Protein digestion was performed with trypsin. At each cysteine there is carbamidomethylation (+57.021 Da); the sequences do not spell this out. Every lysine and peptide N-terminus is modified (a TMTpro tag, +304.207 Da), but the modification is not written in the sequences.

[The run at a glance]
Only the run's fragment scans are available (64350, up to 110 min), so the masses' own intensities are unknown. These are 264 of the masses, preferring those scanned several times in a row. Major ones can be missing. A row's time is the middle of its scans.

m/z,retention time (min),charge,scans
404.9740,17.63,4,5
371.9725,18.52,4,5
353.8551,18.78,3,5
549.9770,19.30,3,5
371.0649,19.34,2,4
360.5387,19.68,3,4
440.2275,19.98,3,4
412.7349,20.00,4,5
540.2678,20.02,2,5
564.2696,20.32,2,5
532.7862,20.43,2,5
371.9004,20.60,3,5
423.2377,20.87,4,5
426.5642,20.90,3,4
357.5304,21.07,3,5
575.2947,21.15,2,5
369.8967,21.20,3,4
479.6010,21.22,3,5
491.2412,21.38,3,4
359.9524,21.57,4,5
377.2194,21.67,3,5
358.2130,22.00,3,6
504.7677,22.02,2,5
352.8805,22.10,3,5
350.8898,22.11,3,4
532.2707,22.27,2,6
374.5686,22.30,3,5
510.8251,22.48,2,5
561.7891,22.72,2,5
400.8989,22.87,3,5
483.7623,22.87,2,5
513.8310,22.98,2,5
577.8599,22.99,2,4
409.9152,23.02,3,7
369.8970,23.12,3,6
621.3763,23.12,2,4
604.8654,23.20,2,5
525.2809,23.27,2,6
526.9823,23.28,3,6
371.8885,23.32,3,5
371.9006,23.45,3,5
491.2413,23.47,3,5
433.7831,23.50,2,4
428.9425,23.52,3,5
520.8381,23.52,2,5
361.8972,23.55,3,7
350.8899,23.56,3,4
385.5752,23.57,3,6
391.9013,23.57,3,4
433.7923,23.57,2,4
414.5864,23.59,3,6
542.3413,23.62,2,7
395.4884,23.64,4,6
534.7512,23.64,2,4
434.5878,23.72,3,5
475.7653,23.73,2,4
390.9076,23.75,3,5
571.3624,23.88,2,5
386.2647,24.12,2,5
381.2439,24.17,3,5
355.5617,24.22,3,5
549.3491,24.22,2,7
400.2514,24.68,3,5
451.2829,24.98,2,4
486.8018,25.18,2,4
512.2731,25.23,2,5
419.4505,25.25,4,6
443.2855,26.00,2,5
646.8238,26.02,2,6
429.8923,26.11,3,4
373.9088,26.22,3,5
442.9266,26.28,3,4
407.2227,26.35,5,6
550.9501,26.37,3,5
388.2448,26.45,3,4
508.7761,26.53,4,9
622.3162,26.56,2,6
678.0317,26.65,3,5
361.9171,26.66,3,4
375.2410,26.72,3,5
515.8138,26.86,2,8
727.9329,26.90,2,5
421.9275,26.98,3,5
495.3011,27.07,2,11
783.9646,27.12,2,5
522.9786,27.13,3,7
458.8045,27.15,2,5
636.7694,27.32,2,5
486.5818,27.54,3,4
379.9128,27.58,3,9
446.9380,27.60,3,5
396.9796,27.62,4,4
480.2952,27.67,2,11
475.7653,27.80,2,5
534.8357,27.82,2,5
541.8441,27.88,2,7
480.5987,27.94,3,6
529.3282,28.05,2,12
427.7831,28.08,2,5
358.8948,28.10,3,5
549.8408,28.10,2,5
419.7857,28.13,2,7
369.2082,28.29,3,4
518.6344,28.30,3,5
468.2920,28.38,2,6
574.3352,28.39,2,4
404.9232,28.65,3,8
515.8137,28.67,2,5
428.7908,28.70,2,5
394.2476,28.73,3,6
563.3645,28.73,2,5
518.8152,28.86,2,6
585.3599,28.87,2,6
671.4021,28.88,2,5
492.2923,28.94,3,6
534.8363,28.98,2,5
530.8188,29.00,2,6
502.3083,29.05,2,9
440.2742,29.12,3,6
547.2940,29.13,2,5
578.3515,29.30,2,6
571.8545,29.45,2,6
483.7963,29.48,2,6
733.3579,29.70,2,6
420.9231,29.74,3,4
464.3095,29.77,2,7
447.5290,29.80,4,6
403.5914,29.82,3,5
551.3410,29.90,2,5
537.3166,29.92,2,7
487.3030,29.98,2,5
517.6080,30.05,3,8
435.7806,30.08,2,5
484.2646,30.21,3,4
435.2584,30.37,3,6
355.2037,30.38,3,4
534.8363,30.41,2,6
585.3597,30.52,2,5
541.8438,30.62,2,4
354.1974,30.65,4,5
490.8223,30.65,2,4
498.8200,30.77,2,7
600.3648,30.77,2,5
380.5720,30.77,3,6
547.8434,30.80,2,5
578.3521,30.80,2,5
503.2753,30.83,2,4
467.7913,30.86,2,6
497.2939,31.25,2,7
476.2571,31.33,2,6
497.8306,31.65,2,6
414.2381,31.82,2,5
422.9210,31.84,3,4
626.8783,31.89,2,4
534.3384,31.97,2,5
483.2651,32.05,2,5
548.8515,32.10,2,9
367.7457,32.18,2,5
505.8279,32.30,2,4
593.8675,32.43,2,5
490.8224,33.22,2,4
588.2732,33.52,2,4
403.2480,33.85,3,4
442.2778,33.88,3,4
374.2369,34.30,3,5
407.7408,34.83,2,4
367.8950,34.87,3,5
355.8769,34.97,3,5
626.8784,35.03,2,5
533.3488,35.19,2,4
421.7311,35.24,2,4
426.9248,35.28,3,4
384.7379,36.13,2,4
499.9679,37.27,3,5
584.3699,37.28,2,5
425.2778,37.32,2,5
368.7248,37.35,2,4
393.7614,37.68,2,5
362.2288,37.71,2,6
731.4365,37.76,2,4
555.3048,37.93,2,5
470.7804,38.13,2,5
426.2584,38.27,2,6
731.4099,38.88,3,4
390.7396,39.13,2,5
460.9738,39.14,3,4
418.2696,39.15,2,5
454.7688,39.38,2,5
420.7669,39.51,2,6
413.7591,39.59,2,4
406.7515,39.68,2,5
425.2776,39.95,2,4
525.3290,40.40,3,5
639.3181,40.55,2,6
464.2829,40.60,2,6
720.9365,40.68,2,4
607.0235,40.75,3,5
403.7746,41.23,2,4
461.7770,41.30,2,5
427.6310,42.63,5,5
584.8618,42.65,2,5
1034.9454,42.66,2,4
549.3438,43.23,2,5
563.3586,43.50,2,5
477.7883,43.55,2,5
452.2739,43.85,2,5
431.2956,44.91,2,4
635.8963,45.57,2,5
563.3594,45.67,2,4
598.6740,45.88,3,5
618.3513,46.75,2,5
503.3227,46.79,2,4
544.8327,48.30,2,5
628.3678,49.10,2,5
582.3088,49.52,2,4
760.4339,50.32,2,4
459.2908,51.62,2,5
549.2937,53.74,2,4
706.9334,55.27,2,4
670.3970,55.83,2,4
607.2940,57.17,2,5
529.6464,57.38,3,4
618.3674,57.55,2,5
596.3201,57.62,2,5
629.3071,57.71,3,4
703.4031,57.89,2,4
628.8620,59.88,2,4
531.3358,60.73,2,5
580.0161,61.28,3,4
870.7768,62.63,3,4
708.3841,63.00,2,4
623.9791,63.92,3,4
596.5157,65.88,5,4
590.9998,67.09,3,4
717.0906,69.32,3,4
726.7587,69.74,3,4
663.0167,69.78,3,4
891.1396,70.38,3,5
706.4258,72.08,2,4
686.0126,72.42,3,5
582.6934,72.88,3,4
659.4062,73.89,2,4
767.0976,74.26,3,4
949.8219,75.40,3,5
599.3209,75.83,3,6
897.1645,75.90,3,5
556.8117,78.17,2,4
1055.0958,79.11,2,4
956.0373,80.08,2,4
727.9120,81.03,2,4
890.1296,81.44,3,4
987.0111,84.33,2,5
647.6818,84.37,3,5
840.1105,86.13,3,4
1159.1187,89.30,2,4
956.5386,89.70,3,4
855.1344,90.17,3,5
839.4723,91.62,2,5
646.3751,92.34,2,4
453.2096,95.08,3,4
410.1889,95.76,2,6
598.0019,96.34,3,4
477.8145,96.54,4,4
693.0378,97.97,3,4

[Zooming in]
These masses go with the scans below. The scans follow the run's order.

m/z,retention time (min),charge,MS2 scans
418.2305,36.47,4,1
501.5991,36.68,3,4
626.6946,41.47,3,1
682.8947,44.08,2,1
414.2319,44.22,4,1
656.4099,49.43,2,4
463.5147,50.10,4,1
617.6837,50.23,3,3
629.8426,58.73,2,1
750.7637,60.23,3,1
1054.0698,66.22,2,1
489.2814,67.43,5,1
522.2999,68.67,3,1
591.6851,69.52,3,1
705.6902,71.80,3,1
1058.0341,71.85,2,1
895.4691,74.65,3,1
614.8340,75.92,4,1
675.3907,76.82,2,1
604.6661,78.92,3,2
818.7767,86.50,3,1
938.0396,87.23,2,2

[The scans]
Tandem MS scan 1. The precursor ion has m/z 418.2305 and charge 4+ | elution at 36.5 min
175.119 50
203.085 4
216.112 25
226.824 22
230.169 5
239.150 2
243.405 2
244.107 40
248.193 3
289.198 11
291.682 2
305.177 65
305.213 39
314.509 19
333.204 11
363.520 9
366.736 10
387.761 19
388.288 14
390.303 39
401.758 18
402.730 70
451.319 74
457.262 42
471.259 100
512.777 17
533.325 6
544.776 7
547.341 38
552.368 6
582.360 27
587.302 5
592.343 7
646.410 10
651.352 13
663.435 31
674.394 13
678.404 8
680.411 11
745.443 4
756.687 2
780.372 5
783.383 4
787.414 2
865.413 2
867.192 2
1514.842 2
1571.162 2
ID: IDRDHM[Oxidation]MK
Confidence: 0.98
Identified fragments:
  291.682 y2^2+
  305.213 whole tag
  314.509 b5^3+
  363.520 b6^3+
  390.303 a1
  402.730 b4^2+
  451.319 y1
  471.259 b5^2+
  533.325 b2
  544.776 b6^2+
  582.360 y2

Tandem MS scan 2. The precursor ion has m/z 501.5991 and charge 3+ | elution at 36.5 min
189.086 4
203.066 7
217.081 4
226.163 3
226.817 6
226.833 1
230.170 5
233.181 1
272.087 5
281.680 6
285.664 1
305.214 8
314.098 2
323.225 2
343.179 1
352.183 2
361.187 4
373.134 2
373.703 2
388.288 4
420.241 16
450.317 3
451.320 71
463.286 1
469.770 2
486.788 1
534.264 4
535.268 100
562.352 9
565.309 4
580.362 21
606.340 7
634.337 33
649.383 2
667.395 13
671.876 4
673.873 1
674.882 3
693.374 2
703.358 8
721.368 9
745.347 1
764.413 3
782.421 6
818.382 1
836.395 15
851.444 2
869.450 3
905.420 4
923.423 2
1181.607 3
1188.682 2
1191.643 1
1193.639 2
ID: not identified

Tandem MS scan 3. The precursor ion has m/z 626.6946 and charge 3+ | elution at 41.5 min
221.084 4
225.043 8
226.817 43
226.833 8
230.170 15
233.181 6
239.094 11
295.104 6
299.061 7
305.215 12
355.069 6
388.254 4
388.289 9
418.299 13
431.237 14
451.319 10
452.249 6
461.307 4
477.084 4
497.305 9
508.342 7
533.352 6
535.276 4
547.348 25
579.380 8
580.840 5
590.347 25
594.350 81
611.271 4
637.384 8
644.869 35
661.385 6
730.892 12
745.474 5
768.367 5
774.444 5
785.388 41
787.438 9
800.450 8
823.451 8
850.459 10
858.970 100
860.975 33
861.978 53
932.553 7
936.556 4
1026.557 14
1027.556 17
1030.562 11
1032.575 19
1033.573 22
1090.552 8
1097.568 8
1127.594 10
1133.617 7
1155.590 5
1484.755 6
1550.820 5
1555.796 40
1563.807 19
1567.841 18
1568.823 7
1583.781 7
ID: LGDAKPAGEQQR
Confidence: 0.90
Identified fragments:
  305.215 whole tag
  418.299 b1
  431.237 y3
  547.348 b5^2+
  590.347 b3
  644.869 y9^2+
  661.385 b4
  730.892 y11^2+
  768.367 y7-NH3
  785.388 y7

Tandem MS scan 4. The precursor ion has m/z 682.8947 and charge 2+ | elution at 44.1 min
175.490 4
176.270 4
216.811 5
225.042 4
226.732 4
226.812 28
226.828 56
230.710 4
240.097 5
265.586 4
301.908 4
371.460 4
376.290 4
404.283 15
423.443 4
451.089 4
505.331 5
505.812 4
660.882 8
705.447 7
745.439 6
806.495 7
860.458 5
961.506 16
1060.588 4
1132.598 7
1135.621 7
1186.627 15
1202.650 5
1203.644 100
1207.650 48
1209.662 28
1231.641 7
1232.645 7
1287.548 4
ID: VTSLTQQQR
Confidence: 0.90
Identified fragments:
  376.290 a1
  404.283 b1
  505.331 b2
  705.447 b4
  806.495 b5
  860.458 y7
  961.506 y8

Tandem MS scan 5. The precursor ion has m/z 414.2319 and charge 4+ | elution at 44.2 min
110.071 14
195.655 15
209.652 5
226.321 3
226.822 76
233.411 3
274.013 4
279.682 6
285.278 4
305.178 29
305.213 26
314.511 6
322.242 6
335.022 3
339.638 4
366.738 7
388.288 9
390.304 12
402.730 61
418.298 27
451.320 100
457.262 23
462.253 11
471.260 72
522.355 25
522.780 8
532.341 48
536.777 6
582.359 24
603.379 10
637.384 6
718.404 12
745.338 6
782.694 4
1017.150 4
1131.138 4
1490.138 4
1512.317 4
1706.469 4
Relative to scan 1, this peptide measures about 15.99 Da lighter. The peaks in common include that scan's b4^2+, b5^2+, b5^3+, y1 and y2. Shifted by that mass, divided by the ion's charge: scan 1's b6^2+ to 536.777.
ID: IDRDHMMK
Confidence: 0.99
Identified fragments:
  110.071 imm H
  305.213 whole tag
  314.511 b5^3+
  390.304 a1
  402.730 b4^2+
  418.298 b1
  451.320 y1
  462.253 b5-H2O^2+
  471.260 b5^2+
  536.777 b6^2+
  582.359 y2

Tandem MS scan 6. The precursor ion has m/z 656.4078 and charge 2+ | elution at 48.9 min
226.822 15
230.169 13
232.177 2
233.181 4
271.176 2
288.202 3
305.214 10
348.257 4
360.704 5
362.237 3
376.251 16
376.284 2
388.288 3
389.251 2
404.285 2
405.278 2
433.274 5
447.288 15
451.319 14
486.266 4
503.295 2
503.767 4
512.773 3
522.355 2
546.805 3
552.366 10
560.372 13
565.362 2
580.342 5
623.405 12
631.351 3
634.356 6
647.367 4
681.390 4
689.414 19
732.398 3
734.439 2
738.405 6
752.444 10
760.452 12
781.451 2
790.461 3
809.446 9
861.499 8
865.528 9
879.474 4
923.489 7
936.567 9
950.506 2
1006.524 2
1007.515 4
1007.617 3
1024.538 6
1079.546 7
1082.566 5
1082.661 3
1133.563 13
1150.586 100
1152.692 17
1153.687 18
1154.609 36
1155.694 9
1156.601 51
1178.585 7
ID: AALEATK
Confidence: 0.99
Identified fragments:
  305.214 whole tag
  348.257 a1
  376.251 b1
  447.288 b2
  451.319 y1
  552.366 y2
  560.372 b3
  623.405 y3
  689.414 b4
  734.439 y4-H2O
  752.444 y4
  760.452 b5
  861.499 b6
  865.528 y5
  936.567 y6

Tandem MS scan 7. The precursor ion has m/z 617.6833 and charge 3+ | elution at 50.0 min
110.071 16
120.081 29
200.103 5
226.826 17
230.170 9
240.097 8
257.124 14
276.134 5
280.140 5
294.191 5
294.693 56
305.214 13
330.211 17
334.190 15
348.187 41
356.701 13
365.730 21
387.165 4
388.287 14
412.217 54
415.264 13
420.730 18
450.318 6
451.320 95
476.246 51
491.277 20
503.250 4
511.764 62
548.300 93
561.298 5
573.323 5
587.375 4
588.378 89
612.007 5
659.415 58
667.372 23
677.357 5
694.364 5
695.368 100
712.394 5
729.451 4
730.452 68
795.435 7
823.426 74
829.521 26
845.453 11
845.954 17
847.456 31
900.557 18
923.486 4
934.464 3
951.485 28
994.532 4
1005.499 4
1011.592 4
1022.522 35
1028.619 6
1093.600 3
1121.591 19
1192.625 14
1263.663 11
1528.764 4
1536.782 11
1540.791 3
ID: GEGFQQAVAAHK
Confidence: 0.99
Identified fragments:
  110.071 imm H
  120.081 imm F
  200.103 internal QA
  257.124 internal QQ
  276.134 internal FQ
  280.140 internal AAH
  294.693 y2^2+
  305.214 whole tag
  330.211 y3^2+
  365.730 y4^2+
  415.264 y5^2+
  451.320 y1
  491.277 b2
  548.300 b3
  588.378 y2
  612.007 prec-NH3^3+
  659.415 y3
  667.372 a4
  677.357 b4-H2O
  695.368 b4
  730.452 y4
  795.435 a5
  823.426 b5
  829.521 y5
  900.557 y6
  923.486 a6
  934.464 b6-NH3
  951.485 b6
  994.532 a7
  1005.499 b7-NH3
  1011.592 y7-NH3
  1022.522 b7
  1028.619 y7
  1093.600 a8
  1121.591 b8
  1192.625 b9
  1263.663 b10

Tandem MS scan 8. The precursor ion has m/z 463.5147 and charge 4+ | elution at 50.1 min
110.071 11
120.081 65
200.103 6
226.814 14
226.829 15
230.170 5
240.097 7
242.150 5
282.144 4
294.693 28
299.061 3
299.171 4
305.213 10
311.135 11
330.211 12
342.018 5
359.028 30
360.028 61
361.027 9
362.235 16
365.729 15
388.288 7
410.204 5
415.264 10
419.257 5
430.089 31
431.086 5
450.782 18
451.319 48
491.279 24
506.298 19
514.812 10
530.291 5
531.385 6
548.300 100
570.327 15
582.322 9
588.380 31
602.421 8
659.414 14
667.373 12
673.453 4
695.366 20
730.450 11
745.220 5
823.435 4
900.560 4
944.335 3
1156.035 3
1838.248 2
Same neutral mass as scan 7, in a different charge state and at about the same time. Recurring here: scan 7's y2, y2^2+, y3, y3^2+, y4, y4^2+, y5^2+ and y6.
ID: GEGFQQAVAAHK
Confidence: 0.99
Identified fragments:
  110.071 imm H
  120.081 imm F
  200.103 internal QA
  242.150 internal AVA
  294.693 y2^2+
  299.171 internal QAV
  305.213 whole tag
  330.211 y3^2+
  362.235 b1
  365.729 y4^2+
  415.264 y5^2+
  450.782 y6^2+
  451.319 y1
  491.279 b2
  506.298 y7-NH3^2+
  514.812 y7^2+
  530.291 b3-H2O
  548.300 b3
  570.327 y8-NH3^2+
  588.380 y2
  659.414 y3
  667.373 a4
  695.366 b4
  730.450 y4
  900.560 y6

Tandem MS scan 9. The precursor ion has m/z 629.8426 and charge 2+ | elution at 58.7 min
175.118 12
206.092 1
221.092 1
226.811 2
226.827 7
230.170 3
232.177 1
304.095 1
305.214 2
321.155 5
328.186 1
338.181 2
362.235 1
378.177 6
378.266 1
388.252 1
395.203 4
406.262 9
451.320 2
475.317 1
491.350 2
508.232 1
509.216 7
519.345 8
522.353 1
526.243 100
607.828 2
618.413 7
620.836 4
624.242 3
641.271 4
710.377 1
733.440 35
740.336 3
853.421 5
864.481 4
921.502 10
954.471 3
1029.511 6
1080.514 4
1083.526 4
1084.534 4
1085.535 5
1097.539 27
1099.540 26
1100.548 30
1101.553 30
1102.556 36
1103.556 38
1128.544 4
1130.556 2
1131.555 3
ID: TIVDMGYR
Confidence: 0.99
Identified fragments:
  175.118 y1
  221.092 internal GY
  304.095 internal DMG
  305.214 whole tag
  321.155 y2-NH3
  328.186 internal IVD
  338.181 y2
  378.177 y3-NH3
  378.266 a1
  395.203 y3
  406.262 b1
  491.350 a2
  508.232 y4-H2O
  509.216 y4-NH3
  519.345 b2
  526.243 y4
  618.413 b3
  620.836 prec-H2O^2+
  624.242 y5-NH3
  641.271 y5
  733.440 b4
  740.336 y6
  853.421 y7
  864.481 b5
  921.502 b6

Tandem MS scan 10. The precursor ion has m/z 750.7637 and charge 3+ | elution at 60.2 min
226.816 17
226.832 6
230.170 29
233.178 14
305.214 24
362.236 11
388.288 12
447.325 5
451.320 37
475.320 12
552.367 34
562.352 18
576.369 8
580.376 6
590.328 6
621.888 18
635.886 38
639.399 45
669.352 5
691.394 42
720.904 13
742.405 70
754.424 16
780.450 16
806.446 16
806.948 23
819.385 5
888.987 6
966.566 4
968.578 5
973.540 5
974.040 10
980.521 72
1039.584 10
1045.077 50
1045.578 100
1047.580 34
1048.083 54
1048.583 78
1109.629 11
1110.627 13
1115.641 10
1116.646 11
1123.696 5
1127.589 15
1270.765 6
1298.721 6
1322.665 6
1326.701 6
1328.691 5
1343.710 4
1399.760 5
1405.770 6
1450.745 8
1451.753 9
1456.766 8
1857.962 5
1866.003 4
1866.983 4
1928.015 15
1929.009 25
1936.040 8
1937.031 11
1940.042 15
ID: GLTDKFPEDSTK
Confidence: 0.99
Identified fragments:
  305.214 whole tag
  362.236 b1
  447.325 a2
  451.320 y1
  475.320 b2
  552.367 y2
  562.352 b5^2+
  576.369 b3
  635.886 b6^2+
  639.399 y3
  691.394 b4
  754.424 y4
  780.450 y8^2+
  806.446 b9^2+
  806.948 b9^2+ M+1
  980.521 y6
  1123.696 b5
  1127.589 y7
  1270.765 b6

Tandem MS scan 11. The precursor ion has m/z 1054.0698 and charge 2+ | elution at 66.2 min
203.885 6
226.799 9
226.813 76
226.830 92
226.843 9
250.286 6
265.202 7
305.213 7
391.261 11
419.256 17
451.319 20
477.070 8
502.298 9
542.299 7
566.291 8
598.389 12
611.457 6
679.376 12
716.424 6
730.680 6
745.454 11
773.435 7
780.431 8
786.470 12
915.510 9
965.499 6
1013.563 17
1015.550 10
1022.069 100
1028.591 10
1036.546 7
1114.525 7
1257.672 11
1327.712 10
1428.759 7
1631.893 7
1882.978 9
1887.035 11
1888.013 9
ID: NM[Oxidation]LTGQNLESTFK
Confidence: 0.99
Identified fragments:
  305.213 whole tag
  391.261 a1
  419.256 b1
  451.319 y1
  566.291 b2
  598.389 y2
  679.376 b3
  716.424 b4-CH4SO
  780.431 b4
  786.470 y4
  915.510 y5
  965.499 b6
  1015.550 b7-CH4SO
  1022.069 prec-CH4SO^2+
  1028.591 y6
  1257.672 b9-CH4SO
  1327.712 y9
  1428.759 y10

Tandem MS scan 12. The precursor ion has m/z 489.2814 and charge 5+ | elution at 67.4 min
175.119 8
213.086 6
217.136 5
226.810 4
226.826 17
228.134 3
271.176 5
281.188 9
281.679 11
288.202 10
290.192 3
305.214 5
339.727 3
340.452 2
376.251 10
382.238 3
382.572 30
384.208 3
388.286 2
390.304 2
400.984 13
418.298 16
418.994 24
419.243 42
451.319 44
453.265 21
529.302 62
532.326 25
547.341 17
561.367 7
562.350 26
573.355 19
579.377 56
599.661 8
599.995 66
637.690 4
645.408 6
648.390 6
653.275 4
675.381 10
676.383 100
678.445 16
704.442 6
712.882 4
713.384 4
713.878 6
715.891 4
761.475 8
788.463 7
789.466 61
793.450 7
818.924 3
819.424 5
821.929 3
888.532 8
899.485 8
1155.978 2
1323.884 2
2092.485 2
ID: HRKDPDLDPDLLMLR
Confidence: 0.99
Identified fragments:
  175.119 y1
  271.176 y2-NH3
  288.202 y2
  305.214 whole tag
  382.572 b4^3+
  419.243 y3
  453.265 b6^3+
  529.302 b8^3+
  532.326 y4
  573.355 b4^2+
  599.995 b10^3+
  637.690 b11^3+
  645.408 y5
  653.275 internal PDLDPD
  675.381 b12^3+
  793.450 b8^2+
  899.485 b10^2+

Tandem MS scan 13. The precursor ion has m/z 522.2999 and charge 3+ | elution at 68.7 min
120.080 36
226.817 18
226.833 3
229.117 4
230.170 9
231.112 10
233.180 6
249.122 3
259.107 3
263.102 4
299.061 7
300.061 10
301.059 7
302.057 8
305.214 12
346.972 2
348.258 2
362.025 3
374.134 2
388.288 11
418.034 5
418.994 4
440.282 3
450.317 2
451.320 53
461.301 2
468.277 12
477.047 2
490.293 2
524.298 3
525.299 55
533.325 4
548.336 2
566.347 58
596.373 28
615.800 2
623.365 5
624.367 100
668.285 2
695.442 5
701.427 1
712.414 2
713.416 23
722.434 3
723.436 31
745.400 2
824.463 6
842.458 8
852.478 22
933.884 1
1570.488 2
ID: YGVVEFDK
Confidence: 0.99
Identified fragments:
  120.080 imm F
  229.117 internal VE
  263.102 internal FD
  305.214 whole tag
  440.282 a1
  451.320 y1
  468.277 b1
  525.299 b2
  548.336 y2-H2O
  566.347 y2
  596.373 a3
  624.367 b3
  695.442 a4
  713.416 y3
  723.436 b4
  842.458 y4
  852.478 b5

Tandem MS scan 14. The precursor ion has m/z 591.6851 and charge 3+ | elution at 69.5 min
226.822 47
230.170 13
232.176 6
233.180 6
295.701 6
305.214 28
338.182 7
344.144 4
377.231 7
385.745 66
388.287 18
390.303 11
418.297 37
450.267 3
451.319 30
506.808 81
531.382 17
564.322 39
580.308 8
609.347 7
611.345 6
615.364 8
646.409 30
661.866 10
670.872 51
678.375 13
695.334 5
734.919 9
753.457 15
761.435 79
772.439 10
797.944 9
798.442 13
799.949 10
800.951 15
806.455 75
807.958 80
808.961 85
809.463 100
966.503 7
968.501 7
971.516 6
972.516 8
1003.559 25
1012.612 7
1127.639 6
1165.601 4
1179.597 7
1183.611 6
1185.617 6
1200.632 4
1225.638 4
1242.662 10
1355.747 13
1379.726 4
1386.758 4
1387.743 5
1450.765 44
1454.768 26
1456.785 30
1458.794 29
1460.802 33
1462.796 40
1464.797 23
ID: LIDDLEYRK
Confidence: 0.99
Identified fragments:
  295.701 y2-NH3^2+
  305.214 whole tag
  344.144 internal IDD
  377.231 y3-NH3^2+
  385.745 y3^2+
  390.303 a1
  418.297 b1
  450.267 y4^2+
  451.319 y1
  506.808 y5^2+
  531.382 b2
  564.322 y6^2+
  646.409 b3
  661.866 b8^2+
  678.375 y8^2+
  753.457 y3-NH3
  761.435 b4
  1003.559 b6
  1012.612 y5
  1127.639 y6
  1225.638 y7-NH3
  1242.662 y7
  1355.747 y8

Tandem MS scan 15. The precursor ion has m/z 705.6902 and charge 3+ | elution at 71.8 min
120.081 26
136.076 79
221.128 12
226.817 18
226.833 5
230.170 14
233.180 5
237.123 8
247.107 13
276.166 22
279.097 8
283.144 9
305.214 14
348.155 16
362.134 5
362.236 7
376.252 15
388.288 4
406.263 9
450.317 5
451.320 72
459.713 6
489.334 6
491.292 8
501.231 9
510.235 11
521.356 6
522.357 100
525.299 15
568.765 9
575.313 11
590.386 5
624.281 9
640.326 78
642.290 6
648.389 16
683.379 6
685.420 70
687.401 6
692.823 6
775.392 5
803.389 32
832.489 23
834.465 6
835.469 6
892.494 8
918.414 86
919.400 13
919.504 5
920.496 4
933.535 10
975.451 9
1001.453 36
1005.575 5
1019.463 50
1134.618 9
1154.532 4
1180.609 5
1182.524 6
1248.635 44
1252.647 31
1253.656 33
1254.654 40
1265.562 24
ID: GYDYDTYTFYAK
Confidence: 0.99
Identified fragments:
  120.081 imm F
  136.076 imm Y
  279.097 internal YD
  305.214 whole tag
  362.236 b1
  451.320 y1
  522.357 y2
  525.299 b2
  640.326 b3
  685.420 y3
  775.392 a4
  803.389 b4
  832.489 y4
  918.414 b5
  933.535 y5
  1001.453 b6-H2O
  1019.463 b6
  1154.532 a7
  1182.524 b7
  1265.562 b8-H2O

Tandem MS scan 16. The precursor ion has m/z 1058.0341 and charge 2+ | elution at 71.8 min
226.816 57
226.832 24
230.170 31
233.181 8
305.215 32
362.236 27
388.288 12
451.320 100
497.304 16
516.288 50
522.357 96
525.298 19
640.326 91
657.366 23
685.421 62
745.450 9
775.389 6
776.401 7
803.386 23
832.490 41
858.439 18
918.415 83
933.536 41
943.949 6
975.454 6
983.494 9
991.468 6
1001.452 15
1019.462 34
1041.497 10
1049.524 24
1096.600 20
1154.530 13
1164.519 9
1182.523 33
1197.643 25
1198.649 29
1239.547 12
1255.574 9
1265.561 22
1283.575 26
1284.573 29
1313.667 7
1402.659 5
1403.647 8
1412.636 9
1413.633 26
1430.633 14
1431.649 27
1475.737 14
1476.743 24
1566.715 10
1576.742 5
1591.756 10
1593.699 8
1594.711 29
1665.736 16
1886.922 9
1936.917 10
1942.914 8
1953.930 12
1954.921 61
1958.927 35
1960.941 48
The same neutral mass as scan 15, in a different charge state and at about the same time. Recurring here: that scan's b5, b6, b7, y1, y2, y3, y4 and y5.
ID: GYDYDTYTFYAK
Confidence: 0.99
Identified fragments:
  305.215 whole tag
  362.236 b1
  451.320 y1
  497.304 a2
  522.357 y2
  525.298 b2
  640.326 b3
  685.421 y3
  775.389 a4
  803.386 b4
  832.490 y4
  918.415 b5
  933.536 y5
  991.468 a6
  1001.452 b6-H2O
  1019.462 b6
  1049.524 prec-NH3^2+
  1096.600 y6
  1154.530 a7
  1164.519 b7-H2O
  1182.523 b7
  1197.643 y7
  1198.649 y7 M+1
  1255.574 a8
  1265.561 b8-H2O
  1283.575 b8
  1284.573 b8 M+1
  1412.636 b9-H2O
  1430.633 b9
  1475.737 y9
  1476.743 y9 M+1
  1593.699 b10

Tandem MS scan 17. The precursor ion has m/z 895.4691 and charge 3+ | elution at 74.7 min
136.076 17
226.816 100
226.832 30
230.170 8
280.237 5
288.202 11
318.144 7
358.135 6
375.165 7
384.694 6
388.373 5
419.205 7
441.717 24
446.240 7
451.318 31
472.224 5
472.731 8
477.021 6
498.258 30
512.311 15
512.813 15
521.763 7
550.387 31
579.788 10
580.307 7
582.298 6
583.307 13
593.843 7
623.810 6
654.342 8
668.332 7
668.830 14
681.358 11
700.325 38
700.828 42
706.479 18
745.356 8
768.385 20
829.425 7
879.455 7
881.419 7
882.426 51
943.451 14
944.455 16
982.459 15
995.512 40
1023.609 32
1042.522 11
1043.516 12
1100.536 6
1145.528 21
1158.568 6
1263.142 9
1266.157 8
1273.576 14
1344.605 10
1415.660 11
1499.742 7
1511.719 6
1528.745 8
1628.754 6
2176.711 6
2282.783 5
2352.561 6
ID: M[Oxidation]QTFDVGDNAVYPGYGVVK
Confidence: 0.99
Identified fragments:
  136.076 imm Y
  318.144 internal YPG
  358.135 internal GDNA
  375.165 internal PGYG
  451.318 y1
  512.311 y7^2+
  512.813 y7^2+ M+1
  550.387 y2
  580.307 b2
  593.843 y8^2+
  681.358 b3
  706.479 y4
  879.455 b5-CH4SO
  943.451 b5
  944.455 b5 M+1
  1023.609 y7
  1042.522 b6
  1043.516 b6 M+1

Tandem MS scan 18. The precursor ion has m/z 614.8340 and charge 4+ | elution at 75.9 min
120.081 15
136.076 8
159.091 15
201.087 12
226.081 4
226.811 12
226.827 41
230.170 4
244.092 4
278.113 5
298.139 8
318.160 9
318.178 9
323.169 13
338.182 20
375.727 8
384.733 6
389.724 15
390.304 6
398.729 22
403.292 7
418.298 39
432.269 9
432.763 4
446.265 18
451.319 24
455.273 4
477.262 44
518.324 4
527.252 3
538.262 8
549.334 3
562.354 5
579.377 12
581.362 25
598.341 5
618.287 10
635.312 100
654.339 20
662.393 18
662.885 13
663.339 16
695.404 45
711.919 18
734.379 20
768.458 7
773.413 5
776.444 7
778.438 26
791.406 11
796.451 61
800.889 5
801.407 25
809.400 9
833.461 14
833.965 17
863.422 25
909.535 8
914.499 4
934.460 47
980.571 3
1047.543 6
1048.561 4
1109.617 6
ID: GDWQNEVNVRDFIQK
Confidence: 0.99
Identified fragments:
  120.081 imm F
  159.091 imm W
  451.319 y1
  477.262 b2
  562.354 y2-NH3
  579.377 y2
  662.393 y8^2+
  663.339 b3
  711.919 y9^2+
  776.444 y10^2+
  791.406 b4
  800.889 b11-NH3^2+
  809.400 b11^2+
  833.461 y11^2+
  833.965 y11^2+ M+1
Probable co-eluting peptide: IYNTLAEVPAEYR (3+), giving y2 338.182, y4 538.262, b2 581.362, y5 635.312, b3 695.404, y6 734.379, b4 796.451, y7 863.422, b5 909.535, y8 934.460, b6 980.571, y9 1047.543, b7 1109.617

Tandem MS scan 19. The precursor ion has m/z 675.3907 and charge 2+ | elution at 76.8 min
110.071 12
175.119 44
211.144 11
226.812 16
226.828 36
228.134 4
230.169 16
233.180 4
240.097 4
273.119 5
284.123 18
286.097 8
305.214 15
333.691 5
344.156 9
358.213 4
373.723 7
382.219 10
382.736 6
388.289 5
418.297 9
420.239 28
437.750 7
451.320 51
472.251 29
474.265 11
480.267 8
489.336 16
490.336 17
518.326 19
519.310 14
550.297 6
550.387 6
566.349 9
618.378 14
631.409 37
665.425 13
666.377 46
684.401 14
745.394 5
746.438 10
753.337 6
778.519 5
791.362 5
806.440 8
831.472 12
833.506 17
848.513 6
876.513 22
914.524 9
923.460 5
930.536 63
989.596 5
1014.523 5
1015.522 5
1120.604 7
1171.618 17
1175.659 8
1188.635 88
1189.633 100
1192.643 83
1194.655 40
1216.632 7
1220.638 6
ID: DVFPIIADR
Confidence: 0.99
Identified fragments:
  175.119 y1
  273.119 y2-NH3
  305.214 whole tag
  344.156 y3-NH3
  358.213 internal FPI
  420.239 b1
  474.265 y4
  519.310 b2
  666.377 b3
  684.401 y6
  831.472 y7
  848.513 a5
  876.513 b5
  930.536 y8
  989.596 b6
  1175.659 b8

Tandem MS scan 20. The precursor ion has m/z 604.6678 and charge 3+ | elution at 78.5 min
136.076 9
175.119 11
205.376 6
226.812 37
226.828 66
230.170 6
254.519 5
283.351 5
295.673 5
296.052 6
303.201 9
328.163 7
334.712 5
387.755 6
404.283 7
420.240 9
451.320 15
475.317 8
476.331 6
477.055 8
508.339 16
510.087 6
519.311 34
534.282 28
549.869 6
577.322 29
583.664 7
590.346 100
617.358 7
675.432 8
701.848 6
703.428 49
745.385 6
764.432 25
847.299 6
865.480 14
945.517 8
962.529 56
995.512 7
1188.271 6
ID: VDAIM[Oxidation]PTFIETVR
Confidence: 0.99
Identified fragments:
  175.119 y1
  404.283 b1
  519.311 b2
  590.346 b3
  617.358 y5
  675.432 a4
  703.428 b4
  764.432 y6
  865.480 y7
  945.517 y8-NH3
  962.529 y8

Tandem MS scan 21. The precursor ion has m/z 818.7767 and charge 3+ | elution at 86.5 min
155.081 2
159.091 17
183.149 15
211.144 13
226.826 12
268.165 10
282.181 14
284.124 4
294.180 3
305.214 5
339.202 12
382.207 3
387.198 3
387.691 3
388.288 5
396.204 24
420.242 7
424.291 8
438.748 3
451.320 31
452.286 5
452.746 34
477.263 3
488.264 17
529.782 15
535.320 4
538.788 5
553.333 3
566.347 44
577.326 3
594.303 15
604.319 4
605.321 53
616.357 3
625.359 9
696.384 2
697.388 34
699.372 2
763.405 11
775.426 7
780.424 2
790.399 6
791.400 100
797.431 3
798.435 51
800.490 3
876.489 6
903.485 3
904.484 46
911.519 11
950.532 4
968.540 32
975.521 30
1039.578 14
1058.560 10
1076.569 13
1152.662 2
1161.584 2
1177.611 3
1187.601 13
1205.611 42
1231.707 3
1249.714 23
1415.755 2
ID: DGQWIATEPLAGLTMDK
Confidence: 0.99
Identified fragments:
  159.091 imm W
  183.149 internal PL-CO
  211.144 internal PL
  282.181 internal PLA
  305.214 whole tag
  339.202 internal PLAG
  420.242 b1
  451.320 y1
  452.286 internal PLAGL
  477.263 b2
  553.333 internal PLAGLT
  566.347 y2
  577.326 a3
  605.321 b3
  616.357 y9-H2O^2+
  625.359 y9^2+
  697.388 y3
  763.405 a4
  780.424 y4-H2O
  791.400 b4
  798.435 y4
  876.489 a5
  904.484 b5
  911.519 y5
  950.532 y6-H2O
  968.540 y6
  975.521 b6
  1039.578 y7
  1058.560 b7-H2O
  1076.569 b7
  1152.662 y8
  1177.611 a8
  1187.601 b8-H2O
  1205.611 b8
  1231.707 y9-H2O
  1249.714 y9
  1415.755 b10

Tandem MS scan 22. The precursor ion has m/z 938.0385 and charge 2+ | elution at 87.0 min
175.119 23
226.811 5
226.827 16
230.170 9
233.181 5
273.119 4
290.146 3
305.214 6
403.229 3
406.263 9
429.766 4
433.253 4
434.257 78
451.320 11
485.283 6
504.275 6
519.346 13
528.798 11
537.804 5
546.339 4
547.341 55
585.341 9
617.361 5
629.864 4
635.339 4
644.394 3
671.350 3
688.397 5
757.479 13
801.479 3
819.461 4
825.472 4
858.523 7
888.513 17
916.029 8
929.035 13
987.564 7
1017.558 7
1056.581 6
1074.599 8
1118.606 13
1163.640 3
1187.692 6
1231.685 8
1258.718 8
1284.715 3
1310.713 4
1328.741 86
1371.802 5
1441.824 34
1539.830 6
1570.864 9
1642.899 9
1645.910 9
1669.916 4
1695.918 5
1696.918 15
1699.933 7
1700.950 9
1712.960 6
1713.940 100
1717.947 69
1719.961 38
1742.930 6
ID: ELPLTESLALTIDR
Confidence: 0.99
Identified fragments:
  175.119 y1
  273.119 y2-NH3
  290.146 y2
  305.214 whole tag
  403.229 y3
  406.263 a1
  434.257 b1
  504.275 y4
  519.346 a2
  547.341 b2
  617.361 y5
  644.394 b3
  688.397 y6
  757.479 b4
  801.479 y7
  858.523 b5
  888.513 y8
  929.035 prec-H2O^2+
  987.564 b6
  1017.558 y9
  1056.581 b7-H2O
  1074.599 b7
  1118.606 y10
  1187.692 b8
  1231.685 y11
  1258.718 b9
  1328.741 y12
  1371.802 b10
  1441.824 y13
  1700.950 b13

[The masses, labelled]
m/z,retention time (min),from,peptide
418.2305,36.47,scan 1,IDRDHM[Oxidation]MK
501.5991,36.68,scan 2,unassigned
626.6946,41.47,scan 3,LGDAKPAGEQQR
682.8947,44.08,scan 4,VTSLTQQQR
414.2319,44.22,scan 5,IDRDHMMK
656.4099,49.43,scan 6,AALEATK
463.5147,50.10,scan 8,GEGFQQAVAAHK
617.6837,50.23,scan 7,GEGFQQAVAAHK
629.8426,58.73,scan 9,TIVDMGYR
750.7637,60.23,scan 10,GLTDKFPEDSTK
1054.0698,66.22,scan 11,NM[Oxidation]LTGQNLESTFK
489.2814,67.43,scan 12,HRKDPDLDPDLLMLR
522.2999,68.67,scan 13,YGVVEFDK
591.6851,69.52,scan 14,LIDDLEYRK
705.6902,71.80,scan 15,GYDYDTYTFYAK
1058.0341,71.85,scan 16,GYDYDTYTFYAK
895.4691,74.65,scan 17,M[Oxidation]QTFDVGDNAVYPGYGVVK
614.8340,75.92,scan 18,GDWQNEVNVRDFIQK
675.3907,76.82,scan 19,DVFPIIADR
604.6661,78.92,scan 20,VDAIM[Oxidation]PTFIETVR
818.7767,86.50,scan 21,DGQWIATEPLAGLTMDK
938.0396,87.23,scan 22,ELPLTESLALTIDR